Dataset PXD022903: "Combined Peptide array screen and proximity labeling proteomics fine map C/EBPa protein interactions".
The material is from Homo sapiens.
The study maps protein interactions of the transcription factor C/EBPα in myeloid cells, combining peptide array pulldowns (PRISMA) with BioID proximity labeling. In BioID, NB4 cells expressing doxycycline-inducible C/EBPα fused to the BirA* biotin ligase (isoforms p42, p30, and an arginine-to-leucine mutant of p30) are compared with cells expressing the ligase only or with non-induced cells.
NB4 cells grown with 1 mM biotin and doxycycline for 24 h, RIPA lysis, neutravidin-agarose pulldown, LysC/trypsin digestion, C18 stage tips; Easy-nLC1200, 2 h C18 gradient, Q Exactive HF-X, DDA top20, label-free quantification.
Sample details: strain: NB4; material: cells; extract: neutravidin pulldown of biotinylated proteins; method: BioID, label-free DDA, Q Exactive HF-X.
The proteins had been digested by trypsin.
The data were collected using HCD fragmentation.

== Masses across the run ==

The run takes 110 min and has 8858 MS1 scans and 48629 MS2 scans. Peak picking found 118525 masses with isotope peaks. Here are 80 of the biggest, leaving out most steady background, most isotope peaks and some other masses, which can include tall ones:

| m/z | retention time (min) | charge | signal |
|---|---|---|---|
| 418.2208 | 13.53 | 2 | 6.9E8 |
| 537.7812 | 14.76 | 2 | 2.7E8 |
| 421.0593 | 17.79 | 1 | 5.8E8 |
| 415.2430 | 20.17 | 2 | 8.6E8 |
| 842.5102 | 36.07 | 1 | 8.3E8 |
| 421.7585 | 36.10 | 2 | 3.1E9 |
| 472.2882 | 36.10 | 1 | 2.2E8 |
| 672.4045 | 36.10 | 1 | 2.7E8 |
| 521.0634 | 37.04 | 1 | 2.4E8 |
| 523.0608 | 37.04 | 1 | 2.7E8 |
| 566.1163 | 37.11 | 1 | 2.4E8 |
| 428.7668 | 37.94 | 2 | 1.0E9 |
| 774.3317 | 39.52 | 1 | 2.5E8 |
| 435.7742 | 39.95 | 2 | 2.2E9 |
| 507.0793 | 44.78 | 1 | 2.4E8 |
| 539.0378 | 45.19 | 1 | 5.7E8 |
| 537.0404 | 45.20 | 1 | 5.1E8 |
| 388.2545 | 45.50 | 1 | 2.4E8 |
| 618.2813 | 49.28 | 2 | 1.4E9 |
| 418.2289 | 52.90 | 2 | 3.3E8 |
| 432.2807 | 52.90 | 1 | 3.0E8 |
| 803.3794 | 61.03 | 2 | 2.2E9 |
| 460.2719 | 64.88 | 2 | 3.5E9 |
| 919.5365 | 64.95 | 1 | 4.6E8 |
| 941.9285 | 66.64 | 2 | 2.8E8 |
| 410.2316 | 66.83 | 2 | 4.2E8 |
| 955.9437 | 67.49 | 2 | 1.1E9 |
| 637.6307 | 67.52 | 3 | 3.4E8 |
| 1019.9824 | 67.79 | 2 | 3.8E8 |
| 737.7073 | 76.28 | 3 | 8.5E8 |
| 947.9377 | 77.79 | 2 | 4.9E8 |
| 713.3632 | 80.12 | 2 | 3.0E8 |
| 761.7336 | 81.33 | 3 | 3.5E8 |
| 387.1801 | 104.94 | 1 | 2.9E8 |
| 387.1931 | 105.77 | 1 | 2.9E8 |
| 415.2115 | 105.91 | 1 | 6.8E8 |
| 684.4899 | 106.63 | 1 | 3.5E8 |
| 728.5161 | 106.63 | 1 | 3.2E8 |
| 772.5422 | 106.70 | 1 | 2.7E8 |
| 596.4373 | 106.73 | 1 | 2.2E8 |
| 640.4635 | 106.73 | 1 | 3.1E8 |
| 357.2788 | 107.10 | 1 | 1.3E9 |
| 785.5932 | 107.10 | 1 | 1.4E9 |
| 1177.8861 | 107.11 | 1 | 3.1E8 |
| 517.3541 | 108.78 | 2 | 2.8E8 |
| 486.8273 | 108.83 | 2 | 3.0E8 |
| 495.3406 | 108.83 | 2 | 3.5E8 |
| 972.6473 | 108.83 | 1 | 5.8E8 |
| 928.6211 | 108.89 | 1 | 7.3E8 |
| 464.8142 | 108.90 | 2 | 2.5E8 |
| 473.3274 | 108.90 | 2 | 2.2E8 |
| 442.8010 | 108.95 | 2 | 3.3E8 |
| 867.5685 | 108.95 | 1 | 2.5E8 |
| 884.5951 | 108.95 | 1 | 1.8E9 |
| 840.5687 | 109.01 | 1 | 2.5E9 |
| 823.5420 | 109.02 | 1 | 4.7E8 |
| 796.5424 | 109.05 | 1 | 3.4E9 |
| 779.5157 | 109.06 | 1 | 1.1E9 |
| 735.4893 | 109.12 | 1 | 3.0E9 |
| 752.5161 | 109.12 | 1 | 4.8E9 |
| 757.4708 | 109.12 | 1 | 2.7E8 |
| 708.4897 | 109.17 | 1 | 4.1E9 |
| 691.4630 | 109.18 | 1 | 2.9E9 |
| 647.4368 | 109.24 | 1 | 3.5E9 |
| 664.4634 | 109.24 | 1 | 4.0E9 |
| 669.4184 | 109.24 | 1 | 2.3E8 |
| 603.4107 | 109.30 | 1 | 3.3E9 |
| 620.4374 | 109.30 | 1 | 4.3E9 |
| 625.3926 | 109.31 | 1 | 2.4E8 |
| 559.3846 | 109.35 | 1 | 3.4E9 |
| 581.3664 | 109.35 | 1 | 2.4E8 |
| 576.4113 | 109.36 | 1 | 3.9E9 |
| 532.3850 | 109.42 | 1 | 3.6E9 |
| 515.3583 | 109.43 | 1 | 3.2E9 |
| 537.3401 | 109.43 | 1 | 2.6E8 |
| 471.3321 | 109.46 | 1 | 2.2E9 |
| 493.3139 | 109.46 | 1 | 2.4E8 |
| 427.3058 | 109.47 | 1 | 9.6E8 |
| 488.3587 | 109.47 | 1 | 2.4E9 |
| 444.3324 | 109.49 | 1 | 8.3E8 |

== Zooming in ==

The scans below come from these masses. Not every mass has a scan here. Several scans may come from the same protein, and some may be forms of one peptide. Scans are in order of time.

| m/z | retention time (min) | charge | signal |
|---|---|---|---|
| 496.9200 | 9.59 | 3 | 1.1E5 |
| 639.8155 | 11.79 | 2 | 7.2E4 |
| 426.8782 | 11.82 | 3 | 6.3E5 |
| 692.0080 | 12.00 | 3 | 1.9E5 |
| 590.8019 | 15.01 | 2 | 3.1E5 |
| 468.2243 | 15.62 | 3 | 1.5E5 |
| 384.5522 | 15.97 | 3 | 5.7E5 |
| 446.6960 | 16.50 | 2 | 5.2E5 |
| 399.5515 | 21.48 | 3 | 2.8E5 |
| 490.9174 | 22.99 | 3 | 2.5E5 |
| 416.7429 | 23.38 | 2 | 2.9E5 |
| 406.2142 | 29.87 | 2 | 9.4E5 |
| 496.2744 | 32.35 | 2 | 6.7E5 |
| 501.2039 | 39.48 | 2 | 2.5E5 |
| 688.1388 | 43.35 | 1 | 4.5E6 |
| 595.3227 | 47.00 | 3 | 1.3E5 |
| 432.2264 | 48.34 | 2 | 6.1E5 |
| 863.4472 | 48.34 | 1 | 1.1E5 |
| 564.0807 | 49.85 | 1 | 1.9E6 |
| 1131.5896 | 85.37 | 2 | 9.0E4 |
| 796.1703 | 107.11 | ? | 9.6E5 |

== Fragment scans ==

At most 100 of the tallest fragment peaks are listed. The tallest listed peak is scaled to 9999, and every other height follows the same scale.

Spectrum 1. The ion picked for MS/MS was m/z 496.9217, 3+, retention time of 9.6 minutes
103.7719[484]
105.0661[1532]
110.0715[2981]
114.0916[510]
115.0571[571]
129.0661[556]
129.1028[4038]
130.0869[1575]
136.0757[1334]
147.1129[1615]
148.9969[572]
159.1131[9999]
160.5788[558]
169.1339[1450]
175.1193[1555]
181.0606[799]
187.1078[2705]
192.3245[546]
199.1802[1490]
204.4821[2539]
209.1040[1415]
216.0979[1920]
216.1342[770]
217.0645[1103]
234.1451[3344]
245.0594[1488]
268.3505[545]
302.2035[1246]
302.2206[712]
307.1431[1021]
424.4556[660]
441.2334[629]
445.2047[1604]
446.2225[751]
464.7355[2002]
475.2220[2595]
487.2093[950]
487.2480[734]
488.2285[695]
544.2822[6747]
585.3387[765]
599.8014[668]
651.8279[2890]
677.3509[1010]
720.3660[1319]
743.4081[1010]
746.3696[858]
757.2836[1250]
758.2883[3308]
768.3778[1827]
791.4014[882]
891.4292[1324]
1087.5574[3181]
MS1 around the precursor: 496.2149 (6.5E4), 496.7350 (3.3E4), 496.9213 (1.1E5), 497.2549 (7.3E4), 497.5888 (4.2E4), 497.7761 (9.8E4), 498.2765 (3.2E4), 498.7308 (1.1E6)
Potential peptides:
  SVSQPVAQKQEC[+57.0215]K, probable, 90%
Interpreted peaks:
y1-18: 129.1028
y1-17: 130.0869
y1: 147.1129
a2: 159.1131
b2: 187.1078
y2: 307.1431
y7^2: 446.2225
y9^2: 544.2822
y10-17^2: 599.8014
y11^2: 651.8279
y7: 891.4292
y9: 1087.5574

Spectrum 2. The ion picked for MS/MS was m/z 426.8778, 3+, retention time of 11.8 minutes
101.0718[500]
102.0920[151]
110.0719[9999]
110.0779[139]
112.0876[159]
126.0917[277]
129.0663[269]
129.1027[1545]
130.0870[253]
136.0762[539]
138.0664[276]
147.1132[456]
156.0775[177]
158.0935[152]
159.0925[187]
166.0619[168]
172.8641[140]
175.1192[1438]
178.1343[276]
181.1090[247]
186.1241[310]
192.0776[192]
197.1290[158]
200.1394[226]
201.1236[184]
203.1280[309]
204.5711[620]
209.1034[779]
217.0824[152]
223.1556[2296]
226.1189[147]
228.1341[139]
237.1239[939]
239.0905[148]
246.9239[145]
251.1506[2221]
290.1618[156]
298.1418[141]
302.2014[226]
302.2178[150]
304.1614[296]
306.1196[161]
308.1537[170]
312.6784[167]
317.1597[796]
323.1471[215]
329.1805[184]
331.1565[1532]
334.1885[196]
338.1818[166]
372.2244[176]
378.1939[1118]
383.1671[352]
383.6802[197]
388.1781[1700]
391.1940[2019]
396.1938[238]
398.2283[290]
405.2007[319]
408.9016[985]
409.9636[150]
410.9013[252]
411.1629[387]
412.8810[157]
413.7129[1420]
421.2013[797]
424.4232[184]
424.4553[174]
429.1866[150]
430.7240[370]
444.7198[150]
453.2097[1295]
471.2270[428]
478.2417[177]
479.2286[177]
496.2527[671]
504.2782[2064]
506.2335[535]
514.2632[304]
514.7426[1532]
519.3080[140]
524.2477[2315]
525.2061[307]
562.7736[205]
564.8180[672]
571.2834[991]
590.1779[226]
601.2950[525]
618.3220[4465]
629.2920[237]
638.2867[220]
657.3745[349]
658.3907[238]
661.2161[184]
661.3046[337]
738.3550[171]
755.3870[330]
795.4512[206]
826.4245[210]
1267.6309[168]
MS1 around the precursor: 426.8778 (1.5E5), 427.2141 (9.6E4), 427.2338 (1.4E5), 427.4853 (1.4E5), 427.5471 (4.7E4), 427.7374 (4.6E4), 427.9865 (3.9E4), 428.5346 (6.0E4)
Potential peptides:
  HLSDAHNISER, secure, 99%
Interpreted peaks:
immonium H: 110.0719
immonium R-17: 112.0876
y1-17: 158.0935
y1: 175.1192
int(AH-28): 181.1090
int(NI-28): 200.1394
int(LS): 201.1236
int(AH): 209.1034
int(SE): 217.0824
a2: 223.1556
int(NI): 228.1341
b2: 251.1506
y2: 304.1614
int(AHN): 323.1471
b6^2: 331.1565
b3: 338.1818
y6^2: 378.1939
b7^2: 388.1781
y3: 391.1940
y7-17^2: 405.2007
int(SDAH): 411.1629
y7^2: 413.7129
parent-17^3: 421.2013
b8^2: 444.7198
b4: 453.2097
y8^2: 471.2270
b9-18^2: 479.2286
a5: 496.2527
y4: 504.2782
b5-18: 506.2335
y9^2: 514.7426
b5: 524.2477
y10-17^2: 562.7736
y10^2: 571.2834
y5-17: 601.2950
y5: 618.3220
b6: 661.3046
y6-17: 738.3550
y6: 755.3870
y7: 826.4245

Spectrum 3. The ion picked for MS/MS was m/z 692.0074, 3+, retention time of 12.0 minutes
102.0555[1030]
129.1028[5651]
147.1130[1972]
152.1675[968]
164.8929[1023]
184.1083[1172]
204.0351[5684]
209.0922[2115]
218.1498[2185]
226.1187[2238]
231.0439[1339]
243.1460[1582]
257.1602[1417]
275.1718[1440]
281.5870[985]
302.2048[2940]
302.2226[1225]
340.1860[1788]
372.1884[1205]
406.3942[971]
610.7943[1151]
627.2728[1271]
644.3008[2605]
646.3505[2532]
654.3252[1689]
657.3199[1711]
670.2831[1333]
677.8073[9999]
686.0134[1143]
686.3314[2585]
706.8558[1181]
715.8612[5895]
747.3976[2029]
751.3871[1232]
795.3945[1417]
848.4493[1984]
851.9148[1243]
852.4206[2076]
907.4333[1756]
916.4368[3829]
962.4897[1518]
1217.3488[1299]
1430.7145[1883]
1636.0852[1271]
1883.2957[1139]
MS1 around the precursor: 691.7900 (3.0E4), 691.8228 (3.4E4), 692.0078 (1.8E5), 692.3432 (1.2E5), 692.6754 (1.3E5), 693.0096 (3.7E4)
Potential peptides:
  NKENSAPLEENTTGKNEAK, secure, 99%
Interpreted peaks:
immonium E: 102.0555
y1-18: 129.1028
y1: 147.1130
y2: 218.1498
b2-17: 226.1187
b2: 243.1460
int(PLE): 340.1860
b3: 372.1884
y11^2: 610.7943
b6-17: 627.2728
b6: 644.3008
y6: 646.3505
parent-17^3: 686.3314
y13-18^2: 706.8558
y13^2: 715.8612
y7: 747.3976
y14^2: 751.3871
y8: 848.4493
y16^2: 851.9148
y16^2 iso1: 852.4206
y17-18^2: 907.4333
y17^2: 916.4368
y9: 962.4897
y13: 1430.7145

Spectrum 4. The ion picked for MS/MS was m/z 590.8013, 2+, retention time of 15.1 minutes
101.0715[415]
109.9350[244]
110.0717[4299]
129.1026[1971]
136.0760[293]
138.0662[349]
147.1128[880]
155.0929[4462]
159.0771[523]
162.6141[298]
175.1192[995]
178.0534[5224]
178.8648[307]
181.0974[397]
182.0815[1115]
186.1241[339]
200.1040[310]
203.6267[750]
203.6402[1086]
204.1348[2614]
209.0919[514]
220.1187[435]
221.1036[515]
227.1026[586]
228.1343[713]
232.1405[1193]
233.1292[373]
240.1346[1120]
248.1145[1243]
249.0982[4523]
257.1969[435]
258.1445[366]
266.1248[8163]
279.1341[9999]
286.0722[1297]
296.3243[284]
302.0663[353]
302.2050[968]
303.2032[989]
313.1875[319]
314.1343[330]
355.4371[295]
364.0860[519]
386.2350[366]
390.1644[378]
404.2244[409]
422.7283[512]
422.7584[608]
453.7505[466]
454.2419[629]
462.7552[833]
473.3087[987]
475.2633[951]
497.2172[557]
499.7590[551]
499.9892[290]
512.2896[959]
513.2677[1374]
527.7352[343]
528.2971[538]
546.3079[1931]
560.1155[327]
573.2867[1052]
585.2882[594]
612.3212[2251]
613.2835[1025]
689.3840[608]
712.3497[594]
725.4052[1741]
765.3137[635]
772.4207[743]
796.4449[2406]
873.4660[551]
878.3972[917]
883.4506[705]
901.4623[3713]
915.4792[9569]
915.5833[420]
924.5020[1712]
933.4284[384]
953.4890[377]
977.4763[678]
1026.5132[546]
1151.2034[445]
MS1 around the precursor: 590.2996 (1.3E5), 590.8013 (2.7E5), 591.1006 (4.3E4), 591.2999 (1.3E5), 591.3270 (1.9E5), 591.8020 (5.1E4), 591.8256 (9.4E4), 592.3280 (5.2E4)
Potential peptides:
  HQPESEGLVGK, secure, 99%
Interpreted peaks:
immonium Q: 101.0715
immonium H: 110.0717
y1-18: 129.1026
y1: 147.1128
y2-18: 186.1241
y2: 204.1348
b2-18: 248.1145
b2-17: 249.0982
b2: 266.1248
y3: 303.2032
int(PES): 314.1343
y5: 473.3087
y10-18^2: 513.2677
int(PESEGL): 613.2835
y7: 689.3840
b7: 765.3137
b8: 878.3972
y9: 915.4792
b9: 977.4763
y10-17: 1026.5132

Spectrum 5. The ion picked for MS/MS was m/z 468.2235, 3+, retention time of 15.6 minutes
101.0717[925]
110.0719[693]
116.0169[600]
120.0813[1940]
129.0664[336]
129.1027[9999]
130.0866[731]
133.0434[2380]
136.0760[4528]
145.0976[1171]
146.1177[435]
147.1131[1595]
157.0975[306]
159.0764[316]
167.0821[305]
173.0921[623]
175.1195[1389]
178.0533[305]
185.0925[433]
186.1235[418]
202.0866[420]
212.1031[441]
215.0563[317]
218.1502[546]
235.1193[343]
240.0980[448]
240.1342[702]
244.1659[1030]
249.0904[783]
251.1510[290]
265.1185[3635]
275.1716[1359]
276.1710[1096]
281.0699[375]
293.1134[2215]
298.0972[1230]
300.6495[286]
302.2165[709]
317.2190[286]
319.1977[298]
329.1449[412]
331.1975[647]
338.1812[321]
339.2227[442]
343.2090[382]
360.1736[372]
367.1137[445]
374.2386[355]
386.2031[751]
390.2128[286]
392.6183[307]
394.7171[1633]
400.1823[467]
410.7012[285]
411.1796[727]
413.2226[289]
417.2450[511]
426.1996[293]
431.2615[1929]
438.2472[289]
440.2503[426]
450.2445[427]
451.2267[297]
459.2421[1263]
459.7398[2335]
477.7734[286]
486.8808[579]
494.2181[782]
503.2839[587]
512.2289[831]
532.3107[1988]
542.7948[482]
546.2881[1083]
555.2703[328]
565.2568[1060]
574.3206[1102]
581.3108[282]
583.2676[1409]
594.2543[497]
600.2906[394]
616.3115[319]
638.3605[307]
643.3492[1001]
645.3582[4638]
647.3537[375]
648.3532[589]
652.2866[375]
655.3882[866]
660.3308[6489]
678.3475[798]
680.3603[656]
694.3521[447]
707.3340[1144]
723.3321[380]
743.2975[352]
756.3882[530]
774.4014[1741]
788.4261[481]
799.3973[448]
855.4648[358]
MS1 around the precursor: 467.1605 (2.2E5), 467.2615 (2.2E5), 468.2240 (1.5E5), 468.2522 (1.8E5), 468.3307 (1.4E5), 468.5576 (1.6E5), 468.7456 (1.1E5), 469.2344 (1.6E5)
Potential peptides:
  C[+57.0215]HLTAC[+57.0215]QTGVGAK, secure, 99%
Interpreted peaks:
immonium Q: 101.0717
immonium H: 110.0719
y1-18: 129.1027
y1-17: 130.0866
a1: 133.0434
y1: 147.1131
y2: 218.1502
y3: 275.1716
b2: 298.0972
y4: 374.2386
int(QTGV): 386.2031
y8^2: 410.7012
b3: 411.1796
y5: 431.2615
b4-18: 494.2181
b4: 512.2289
y6: 532.3107
a5: 555.2703
b5-18: 565.2568
b5: 583.2676
b6: 743.2975

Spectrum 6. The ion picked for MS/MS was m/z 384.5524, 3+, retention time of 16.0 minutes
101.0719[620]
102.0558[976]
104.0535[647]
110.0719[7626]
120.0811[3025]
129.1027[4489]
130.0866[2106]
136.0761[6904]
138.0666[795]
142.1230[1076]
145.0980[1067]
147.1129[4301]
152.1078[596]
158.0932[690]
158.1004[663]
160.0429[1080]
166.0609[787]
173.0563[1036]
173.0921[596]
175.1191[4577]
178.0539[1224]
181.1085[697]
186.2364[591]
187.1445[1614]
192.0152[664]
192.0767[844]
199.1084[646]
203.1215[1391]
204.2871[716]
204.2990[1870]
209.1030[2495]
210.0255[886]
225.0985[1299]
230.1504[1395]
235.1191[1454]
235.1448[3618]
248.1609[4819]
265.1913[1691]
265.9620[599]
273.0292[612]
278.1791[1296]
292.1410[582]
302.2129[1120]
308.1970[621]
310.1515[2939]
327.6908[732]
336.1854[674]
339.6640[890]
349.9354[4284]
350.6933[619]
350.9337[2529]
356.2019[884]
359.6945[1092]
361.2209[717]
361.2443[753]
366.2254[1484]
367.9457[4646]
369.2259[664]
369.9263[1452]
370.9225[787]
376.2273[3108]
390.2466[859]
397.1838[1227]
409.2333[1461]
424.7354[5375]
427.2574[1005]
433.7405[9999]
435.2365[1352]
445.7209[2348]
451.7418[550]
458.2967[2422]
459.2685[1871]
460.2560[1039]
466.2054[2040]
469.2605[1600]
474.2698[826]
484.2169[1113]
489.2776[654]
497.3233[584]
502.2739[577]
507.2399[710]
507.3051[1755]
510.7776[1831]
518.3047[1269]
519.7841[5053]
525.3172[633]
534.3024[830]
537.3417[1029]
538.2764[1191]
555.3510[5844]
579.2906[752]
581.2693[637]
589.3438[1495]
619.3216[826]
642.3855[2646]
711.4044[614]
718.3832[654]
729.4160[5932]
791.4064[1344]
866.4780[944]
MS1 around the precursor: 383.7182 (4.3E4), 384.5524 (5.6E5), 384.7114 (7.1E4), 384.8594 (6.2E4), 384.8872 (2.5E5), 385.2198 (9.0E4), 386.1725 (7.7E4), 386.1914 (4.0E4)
Potential peptides:
  ITAHSSPPLTK, secure, 99%
Interpreted peaks:
immonium H: 110.0719
y1-18: 129.1027
y1-17: 130.0866
int(TA-28): 145.0980
y1: 147.1129
int(TA): 173.0921
int(AH-28): 181.1085
a2: 187.1445
int(AH): 209.1030
int(HS): 225.0985
y2-18: 230.1504
y2: 248.1609
y5^2: 278.1791
int(TAH-18): 292.1410
int(PPL): 308.1970
int(TAH): 310.1515
y7-18^2: 356.2019
y3: 361.2443
int(TAHS): 397.1838
y8-18^2: 424.7354
y8^2: 433.7405
y4: 458.2967
y9-18^2: 460.2560
y9^2: 469.2605
y10-18^2: 510.7776
y10^2: 519.7841
y5-18: 537.3417
y5: 555.3510
b6-18: 579.2906
y6: 642.3855
y7-18: 711.4044
y7: 729.4160
b8: 791.4064
y8: 866.4780

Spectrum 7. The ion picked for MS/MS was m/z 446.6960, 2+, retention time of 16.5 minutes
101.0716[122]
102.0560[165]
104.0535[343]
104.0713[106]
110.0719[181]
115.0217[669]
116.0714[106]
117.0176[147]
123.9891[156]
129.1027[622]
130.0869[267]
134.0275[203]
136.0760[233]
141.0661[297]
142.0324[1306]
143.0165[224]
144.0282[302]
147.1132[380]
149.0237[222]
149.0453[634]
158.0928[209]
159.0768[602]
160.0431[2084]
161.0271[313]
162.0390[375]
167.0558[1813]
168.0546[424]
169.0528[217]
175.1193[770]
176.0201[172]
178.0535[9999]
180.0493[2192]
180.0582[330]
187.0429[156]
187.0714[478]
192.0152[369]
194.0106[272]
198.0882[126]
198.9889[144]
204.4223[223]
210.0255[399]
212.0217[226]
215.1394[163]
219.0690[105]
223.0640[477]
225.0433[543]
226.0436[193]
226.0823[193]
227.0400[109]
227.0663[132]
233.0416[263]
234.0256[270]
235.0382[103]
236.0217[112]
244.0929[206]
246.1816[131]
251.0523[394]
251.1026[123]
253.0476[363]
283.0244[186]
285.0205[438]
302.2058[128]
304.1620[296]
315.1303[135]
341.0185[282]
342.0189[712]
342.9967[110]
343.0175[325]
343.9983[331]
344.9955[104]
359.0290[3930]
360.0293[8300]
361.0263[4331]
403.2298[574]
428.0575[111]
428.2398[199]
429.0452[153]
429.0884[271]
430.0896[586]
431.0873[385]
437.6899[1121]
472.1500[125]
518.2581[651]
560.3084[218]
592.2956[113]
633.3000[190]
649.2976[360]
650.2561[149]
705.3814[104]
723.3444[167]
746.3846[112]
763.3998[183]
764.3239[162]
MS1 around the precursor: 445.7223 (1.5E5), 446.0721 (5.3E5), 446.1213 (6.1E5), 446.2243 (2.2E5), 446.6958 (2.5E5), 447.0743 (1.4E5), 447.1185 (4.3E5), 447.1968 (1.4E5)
Potential peptides:
  QDMDVER, probable, 90%
Interpreted peaks:
a1: 101.0716
immonium E: 102.0560
immonium M: 104.0535
y1-17: 158.0928
y1: 175.1193
b2-18: 226.0823
b2-17: 227.0663
b2: 244.0929
y2: 304.1620
y3: 403.2298
parent-18^2: 437.6899
b4-18: 472.1500
y4: 518.2581
y5: 649.2976
y6: 764.3239

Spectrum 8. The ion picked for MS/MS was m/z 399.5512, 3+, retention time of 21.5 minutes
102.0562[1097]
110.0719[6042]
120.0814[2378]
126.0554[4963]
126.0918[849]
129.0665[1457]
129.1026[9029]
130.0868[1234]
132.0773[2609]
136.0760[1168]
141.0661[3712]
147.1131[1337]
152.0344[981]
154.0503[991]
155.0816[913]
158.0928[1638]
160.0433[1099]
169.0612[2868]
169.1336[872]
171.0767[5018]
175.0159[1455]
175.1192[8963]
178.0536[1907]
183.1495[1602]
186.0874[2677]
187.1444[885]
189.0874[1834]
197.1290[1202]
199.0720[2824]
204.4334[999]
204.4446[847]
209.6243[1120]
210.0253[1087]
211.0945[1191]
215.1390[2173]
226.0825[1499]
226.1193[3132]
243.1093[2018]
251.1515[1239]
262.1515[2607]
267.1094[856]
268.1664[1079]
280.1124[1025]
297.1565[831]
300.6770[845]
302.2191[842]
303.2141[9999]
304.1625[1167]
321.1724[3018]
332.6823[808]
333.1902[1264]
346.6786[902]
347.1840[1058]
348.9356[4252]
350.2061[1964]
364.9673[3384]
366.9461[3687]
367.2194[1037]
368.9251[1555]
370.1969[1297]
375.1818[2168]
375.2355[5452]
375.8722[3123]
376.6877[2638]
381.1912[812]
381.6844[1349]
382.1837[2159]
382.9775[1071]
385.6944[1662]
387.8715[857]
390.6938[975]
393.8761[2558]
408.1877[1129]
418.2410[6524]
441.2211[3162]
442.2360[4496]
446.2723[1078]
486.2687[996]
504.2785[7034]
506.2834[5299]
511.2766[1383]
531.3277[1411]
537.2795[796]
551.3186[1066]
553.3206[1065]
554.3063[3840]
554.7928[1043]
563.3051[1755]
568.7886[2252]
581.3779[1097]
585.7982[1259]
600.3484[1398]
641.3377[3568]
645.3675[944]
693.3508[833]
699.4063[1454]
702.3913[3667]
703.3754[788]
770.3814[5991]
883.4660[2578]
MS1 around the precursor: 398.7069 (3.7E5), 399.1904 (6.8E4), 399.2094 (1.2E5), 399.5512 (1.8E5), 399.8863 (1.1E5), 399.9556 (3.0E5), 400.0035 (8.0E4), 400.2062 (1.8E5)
Potential peptides:
  ANKIEHELSR, secure, 99%
Interpreted peaks:
immonium E: 102.0562
immonium H: 110.0719
a2: 158.0928
b2-17: 169.0612
y1: 175.1192
b2: 186.0874
y2: 262.1515
b3-17: 297.1565
y5^2: 321.1724
b6^2: 347.1840
y3: 375.2355
y9^3: 375.8722
y6-18^2: 376.6877
y6^2: 385.6944
parent-17^3: 393.8761
y7^2: 442.2360
y4-18: 486.2687
y4: 504.2785
y8^2: 506.2834
y9-17^2: 554.7928
y9^2: 563.3051
y5: 641.3377
y6: 770.3814
y7: 883.4660

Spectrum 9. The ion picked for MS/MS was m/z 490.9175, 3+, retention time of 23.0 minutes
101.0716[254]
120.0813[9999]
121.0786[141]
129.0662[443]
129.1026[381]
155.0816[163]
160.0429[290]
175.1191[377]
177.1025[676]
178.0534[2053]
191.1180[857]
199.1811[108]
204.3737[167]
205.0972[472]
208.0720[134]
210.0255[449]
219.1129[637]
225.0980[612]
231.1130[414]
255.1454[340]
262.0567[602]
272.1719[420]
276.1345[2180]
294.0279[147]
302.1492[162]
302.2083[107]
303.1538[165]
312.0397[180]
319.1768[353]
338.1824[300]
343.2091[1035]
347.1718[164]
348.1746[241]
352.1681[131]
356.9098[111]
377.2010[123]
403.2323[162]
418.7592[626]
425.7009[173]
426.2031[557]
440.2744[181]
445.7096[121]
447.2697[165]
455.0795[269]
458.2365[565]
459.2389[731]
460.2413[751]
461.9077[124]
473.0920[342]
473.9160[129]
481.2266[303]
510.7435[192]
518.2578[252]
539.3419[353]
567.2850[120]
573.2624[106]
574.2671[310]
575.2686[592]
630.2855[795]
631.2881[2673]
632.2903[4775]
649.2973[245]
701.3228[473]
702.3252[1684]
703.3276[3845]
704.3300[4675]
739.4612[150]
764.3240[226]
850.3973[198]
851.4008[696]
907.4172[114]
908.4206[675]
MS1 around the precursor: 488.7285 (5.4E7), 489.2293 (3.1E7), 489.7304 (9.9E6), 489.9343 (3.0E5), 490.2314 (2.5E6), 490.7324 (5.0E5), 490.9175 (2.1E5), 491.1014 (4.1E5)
Against scan 7, this peptide measures about 578.35 Da heavier. The peaks in common include scan 7's y1, y3, y4, y5 and y6.
Potential peptides:
  SHIIKQDMDVER, probable, 90%
Interpreted peaks:
immonium Q: 101.0716
y1: 175.1191
b2: 225.0980
b3: 338.1824
y3: 403.2323
y11^3: 461.9077
y8^2: 510.7435
y4: 518.2578
y9^2: 567.2850
y5-18: 631.2881
y5: 649.2973
y6: 764.3240

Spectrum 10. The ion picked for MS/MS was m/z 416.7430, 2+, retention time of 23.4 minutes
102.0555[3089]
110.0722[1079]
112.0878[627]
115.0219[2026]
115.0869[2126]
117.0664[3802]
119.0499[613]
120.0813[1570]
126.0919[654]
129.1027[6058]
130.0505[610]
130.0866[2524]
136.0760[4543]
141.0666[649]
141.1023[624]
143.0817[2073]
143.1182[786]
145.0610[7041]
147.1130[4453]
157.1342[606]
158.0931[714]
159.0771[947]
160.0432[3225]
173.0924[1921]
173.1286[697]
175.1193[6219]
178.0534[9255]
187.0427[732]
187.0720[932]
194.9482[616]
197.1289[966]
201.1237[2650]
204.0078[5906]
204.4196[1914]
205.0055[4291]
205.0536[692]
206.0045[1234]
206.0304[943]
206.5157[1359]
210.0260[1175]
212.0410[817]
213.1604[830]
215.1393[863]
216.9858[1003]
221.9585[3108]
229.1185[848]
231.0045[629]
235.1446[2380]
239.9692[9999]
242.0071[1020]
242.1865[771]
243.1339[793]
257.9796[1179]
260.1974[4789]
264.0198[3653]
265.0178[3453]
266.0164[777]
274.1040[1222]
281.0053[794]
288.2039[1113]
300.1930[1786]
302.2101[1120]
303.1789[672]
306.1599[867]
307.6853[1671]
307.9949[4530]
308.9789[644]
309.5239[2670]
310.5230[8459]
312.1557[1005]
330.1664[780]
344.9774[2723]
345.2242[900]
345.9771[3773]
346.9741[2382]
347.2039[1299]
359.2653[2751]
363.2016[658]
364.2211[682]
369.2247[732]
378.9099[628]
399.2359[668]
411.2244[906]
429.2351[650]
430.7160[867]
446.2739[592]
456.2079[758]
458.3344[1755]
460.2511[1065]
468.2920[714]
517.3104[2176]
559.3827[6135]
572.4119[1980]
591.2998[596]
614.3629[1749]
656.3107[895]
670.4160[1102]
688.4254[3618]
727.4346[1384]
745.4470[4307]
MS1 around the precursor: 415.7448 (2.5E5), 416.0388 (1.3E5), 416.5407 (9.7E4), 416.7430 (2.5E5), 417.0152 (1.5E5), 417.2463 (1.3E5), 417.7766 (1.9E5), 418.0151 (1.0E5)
Potential peptides:
  SGETVVLK, secure, 99%
Interpreted peaks:
immonium E: 102.0555
a2: 117.0664
y1-18: 129.1027
y1-17: 130.0866
b2: 145.0610
y1: 147.1130
y2-18: 242.1865
y2: 260.1974
b3: 274.1040
int(TVV): 300.1930
int(ETV-18): 312.1557
int(ETV): 330.1664
y3: 359.2653
y7-18^2: 364.2211
int(ETVV): 429.2351
b5-18: 456.2079
y4: 458.3344
y5: 559.3827
y6-18: 670.4160
y6: 688.4254
y7-18: 727.4346
y7: 745.4470

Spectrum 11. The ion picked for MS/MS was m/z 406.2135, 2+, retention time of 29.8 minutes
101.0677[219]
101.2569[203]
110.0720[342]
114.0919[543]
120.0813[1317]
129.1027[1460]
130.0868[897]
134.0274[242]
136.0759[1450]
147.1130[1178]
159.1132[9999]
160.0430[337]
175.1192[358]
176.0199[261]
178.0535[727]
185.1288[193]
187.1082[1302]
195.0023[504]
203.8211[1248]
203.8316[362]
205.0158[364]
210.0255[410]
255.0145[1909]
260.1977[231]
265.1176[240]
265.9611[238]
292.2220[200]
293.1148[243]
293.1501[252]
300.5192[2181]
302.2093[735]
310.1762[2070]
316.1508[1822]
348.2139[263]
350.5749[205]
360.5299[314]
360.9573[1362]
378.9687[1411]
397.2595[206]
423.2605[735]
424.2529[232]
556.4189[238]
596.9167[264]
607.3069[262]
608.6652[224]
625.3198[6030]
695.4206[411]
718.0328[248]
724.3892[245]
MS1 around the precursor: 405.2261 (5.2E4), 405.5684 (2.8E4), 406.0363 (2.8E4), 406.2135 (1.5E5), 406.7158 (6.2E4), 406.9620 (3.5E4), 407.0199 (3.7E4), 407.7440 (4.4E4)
Potential peptides:
  SVSDLYK, probable, 95%
Interpreted peaks:
y1-18: 129.1027
y1-17: 130.0868
immonium Y: 136.0759
y1: 147.1130
a2: 159.1132
b2: 187.1082
y2-17: 293.1501
y2: 310.1762
int(SDL): 316.1508
y3: 423.2605
y5-18: 607.3069
y5: 625.3198
y6: 724.3892

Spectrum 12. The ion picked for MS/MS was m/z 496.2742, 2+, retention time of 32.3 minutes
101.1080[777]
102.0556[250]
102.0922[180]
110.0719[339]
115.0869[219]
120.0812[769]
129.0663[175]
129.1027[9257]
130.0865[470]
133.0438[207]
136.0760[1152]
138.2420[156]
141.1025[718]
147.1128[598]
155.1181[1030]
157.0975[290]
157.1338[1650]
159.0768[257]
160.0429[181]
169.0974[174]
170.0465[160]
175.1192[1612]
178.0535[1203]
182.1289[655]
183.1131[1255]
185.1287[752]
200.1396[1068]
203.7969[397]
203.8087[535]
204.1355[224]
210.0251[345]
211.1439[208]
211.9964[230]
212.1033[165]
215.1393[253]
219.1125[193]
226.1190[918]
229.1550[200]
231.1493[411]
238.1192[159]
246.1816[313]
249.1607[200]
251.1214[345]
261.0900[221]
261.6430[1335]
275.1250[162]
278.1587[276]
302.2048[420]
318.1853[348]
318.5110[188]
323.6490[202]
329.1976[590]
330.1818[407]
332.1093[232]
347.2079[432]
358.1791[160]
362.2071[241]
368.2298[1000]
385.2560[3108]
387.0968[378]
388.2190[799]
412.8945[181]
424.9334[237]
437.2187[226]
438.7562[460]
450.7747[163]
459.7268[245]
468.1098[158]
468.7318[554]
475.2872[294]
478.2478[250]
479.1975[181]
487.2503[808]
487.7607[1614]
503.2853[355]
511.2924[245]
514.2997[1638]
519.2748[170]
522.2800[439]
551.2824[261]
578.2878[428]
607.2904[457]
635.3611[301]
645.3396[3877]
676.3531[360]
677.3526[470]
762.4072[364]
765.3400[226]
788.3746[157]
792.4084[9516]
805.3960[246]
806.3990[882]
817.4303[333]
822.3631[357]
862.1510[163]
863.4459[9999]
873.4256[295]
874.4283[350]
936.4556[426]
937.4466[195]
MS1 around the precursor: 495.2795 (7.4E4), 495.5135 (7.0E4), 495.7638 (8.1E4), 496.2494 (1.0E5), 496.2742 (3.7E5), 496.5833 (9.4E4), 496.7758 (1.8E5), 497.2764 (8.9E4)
Potential peptides:
  KAFMEPLR, secure, 99%
Interpreted peaks:
a1: 101.1080
immonium E: 102.0556
immonium F: 120.0812
y1: 175.1192
b2-18: 182.1289
b2-17: 183.1131
b2: 200.1396
int(PL): 211.1439
int(AF): 219.1125
int(ME): 261.0900
b3-18: 329.1976
b3-17: 330.1818
b3: 347.2079
y3-17: 368.2298
y3: 385.2560
b4: 478.2478
int(AFME): 479.1975
parent-17^2: 487.7607
y4: 514.2997
b5: 607.2904
y5: 645.3396
y6: 792.4084
b7: 817.4303
y7: 863.4459
Probable co-eluting peptide: HRLDLGEDYPSGK, charge 3, m/z 496.25; its peaks: y1 147.1128, y2 204.1355, y4 388.2190, b4 522.2800, y5 551.2824, b5 635.3611, b8 936.4556

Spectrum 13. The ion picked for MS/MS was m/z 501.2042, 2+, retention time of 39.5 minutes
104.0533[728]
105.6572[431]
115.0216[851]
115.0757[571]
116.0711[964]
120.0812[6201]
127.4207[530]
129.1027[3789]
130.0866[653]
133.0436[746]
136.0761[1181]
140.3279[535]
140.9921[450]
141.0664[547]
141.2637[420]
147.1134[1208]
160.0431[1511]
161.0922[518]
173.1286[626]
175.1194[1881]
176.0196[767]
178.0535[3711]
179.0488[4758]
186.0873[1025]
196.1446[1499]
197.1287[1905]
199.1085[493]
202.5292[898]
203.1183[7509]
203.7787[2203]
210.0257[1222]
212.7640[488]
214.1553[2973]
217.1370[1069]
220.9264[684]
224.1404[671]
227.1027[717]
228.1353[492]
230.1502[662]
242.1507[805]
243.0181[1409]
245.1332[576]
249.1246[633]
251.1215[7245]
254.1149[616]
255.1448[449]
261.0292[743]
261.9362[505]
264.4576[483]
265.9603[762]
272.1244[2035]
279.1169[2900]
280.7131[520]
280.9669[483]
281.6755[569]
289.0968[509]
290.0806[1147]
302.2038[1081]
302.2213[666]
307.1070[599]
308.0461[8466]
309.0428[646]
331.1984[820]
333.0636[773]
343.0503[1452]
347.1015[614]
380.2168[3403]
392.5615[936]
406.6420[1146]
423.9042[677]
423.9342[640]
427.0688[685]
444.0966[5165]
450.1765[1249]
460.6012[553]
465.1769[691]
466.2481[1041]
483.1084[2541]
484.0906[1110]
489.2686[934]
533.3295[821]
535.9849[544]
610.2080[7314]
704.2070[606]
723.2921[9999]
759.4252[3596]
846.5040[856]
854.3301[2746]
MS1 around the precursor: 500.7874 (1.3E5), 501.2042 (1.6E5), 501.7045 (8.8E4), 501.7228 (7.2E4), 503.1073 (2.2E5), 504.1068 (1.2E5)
Potential peptides:
  FMIC[+57.0215]C[+57.0215]DR, secure, 99%
Interpreted peaks:
immonium M: 104.0533
immonium F: 120.0812
immonium C(cam): 133.0436
y1: 175.1194
a2: 251.1215
b2: 279.1169
y3: 450.1765
y4: 610.2080
y5: 723.2921
y6: 854.3301

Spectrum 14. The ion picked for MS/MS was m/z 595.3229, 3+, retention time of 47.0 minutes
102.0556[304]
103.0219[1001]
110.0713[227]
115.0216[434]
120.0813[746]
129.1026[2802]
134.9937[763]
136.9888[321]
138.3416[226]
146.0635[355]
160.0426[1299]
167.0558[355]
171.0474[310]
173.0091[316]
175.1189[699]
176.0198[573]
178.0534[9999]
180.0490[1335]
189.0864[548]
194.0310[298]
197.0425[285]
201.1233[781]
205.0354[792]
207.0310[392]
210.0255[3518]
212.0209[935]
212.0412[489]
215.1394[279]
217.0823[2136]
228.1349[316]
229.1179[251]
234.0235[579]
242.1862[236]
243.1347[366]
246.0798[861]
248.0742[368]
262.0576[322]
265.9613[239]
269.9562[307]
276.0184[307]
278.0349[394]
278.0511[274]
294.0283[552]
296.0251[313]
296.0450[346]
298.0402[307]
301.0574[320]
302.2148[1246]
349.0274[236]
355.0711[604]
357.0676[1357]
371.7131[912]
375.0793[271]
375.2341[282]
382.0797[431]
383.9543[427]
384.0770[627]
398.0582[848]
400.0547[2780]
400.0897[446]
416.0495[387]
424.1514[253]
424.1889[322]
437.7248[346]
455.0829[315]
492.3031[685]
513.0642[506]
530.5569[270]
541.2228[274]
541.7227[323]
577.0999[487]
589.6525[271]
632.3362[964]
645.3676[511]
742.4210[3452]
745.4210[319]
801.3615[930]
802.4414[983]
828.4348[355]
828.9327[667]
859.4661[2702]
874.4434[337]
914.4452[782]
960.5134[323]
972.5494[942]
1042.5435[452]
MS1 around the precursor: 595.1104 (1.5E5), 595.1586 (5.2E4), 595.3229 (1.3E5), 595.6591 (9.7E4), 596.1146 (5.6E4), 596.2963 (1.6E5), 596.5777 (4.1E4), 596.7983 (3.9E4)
Potential peptides:
  KGEIEEDLKPNGVLSR, probable, 90%
Interpreted peaks:
immonium E: 102.0556
y1: 175.1189
y7^2: 371.7131
y3: 375.2341
y9^2: 492.3031
parent-17^3: 589.6525
y6: 645.3676
y7: 742.4210
b7: 801.3615
y15^2: 828.4348
y15^2 iso1: 828.9327
b8: 914.4452
b9: 1042.5435

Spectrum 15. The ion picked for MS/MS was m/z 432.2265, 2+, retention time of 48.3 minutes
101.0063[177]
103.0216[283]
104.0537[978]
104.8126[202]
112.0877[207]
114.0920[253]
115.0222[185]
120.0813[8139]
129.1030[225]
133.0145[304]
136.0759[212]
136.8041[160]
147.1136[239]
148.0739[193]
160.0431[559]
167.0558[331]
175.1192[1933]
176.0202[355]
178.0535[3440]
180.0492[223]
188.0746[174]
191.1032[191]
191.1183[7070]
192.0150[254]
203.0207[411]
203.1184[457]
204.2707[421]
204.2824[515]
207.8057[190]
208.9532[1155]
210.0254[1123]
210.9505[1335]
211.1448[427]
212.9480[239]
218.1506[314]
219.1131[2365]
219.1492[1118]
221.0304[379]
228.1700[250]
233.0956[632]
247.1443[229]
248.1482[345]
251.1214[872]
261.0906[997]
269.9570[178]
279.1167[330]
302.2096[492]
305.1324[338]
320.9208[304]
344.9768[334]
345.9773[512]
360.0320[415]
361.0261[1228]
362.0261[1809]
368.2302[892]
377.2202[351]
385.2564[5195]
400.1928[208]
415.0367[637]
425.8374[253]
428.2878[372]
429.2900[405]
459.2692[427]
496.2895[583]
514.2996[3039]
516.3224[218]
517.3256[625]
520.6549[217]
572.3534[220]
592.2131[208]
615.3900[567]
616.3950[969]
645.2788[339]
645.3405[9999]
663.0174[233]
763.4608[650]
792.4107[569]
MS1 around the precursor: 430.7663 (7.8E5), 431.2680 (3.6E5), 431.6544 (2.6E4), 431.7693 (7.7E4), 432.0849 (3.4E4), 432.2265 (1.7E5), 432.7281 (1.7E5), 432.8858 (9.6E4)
Compared with scan 12, this peptide measures about 128.10 Da lighter. The peaks in common include scan 12's y1, y3, y4, y5 and y6. Shifted by that mass: scan 12's b3 to 219.1131 (b2 here).
Potential peptides:
  AFMEPLR, secure, 98%
Interpreted peaks:
immonium M: 104.0537
immonium R-17: 112.0877
immonium F: 120.0813
y1: 175.1192
a2: 191.1183
int(PL): 211.1448
b2: 219.1131
int(ME-28): 233.0956
int(FM-28): 251.1214
int(ME): 261.0906
int(FM): 279.1167
y3-17: 368.2302
y3: 385.2564
y4-18: 496.2895
y4: 514.2996
y5: 645.3405
y6: 792.4107

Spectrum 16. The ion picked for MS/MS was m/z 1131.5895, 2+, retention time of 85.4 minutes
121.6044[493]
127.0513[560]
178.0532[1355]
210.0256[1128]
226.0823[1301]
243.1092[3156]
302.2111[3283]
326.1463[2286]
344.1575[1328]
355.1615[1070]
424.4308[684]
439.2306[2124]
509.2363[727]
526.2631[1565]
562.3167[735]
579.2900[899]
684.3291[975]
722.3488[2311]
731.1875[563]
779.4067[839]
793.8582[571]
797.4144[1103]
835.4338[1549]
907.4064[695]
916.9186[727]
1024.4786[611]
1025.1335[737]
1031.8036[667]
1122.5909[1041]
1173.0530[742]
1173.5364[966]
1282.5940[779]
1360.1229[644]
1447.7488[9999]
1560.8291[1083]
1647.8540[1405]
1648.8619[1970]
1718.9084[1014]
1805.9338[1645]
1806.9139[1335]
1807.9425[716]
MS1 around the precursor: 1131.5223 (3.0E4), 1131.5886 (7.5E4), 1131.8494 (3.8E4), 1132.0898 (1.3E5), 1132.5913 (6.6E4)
Potential peptides:
  NQTLSASLPLDSTVIC[+57.0215]STINK, secure, 99%
Interpreted peaks:
b2-17: 226.0823
b2: 243.1092
b3-18: 326.1463
b3: 344.1575
b4-18: 439.2306
b5-18: 526.2631
y5: 562.3167
b7-18: 684.3291
y6: 722.3488
b8-18: 797.4144
y7: 835.4338
y10: 1122.5909
y13: 1447.7488
y14: 1560.8291
y15: 1647.8540
y15 iso1: 1648.8619
y16: 1718.9084
y17: 1805.9338

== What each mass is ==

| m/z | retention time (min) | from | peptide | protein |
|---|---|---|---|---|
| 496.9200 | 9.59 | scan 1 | SVSQPVAQKQEC[+57.0215]K | JMJD1C |
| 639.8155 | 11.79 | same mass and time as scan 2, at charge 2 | HLSDAHNISER | ZNF131 |
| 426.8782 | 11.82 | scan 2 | HLSDAHNISER | ZNF131 |
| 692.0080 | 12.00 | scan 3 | NKENSAPLEENTTGKNEAK | ZNF131 |
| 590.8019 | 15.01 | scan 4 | HQPESEGLVGK | JMJD1C |
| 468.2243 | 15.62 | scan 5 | C[+57.0215]HLTAC[+57.0215]QTGVGAK | ZNF131 |
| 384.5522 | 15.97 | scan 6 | ITAHSSPPLTK | JMJD1C |
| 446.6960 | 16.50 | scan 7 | QDMDVER | JMJD1C |
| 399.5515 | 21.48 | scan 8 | ANKIEHELSR | JMJD1C |
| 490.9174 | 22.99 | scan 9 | SHIIKQDMDVER | JMJD1C |
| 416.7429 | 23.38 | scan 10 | SGETVVLK | JMJD1C |
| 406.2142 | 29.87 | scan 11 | SVSDLYK | JMJD1C (or a close relative) |
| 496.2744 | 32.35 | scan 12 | KAFMEPLR | JMJD1C |
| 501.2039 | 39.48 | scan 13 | FMIC[+57.0215]C[+57.0215]DR | DIDO1 |
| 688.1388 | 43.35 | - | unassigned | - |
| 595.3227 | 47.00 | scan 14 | KGEIEEDLKPNGVLSR | JMJD1C |
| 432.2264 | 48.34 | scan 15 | AFMEPLR | JMJD1C |
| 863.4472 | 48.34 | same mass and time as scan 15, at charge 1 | AFMEPLR | JMJD1C |
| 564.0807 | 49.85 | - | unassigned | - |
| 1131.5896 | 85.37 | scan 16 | NQTLSASLPLDSTVIC[+57.0215]STINK | JMJD1C |
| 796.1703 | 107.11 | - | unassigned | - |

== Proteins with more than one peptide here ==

- Scans 1, 4, 6, 7, 8, 9, 10, 11, 12, 14, 15 and 16: 12 peptides of Probable JmjC domain-containing histone demethylation protein 2C (JMJD1C, Q15652). These scans cover residues 674-683, 938-948, 961-968, 1061-1079, 1152-1162, 1437-1449, 1509-1529, 1661-1676 and 2253-2260 of its 2540 residues. 1 of the peptides could also come from a close relative.
- Scans 2, 3 and 5: 3 peptides of Zinc finger protein 131 (ZNF131, P52739). These scans cover residues 125-143, 373-385 and 438-448 of its 623 residues.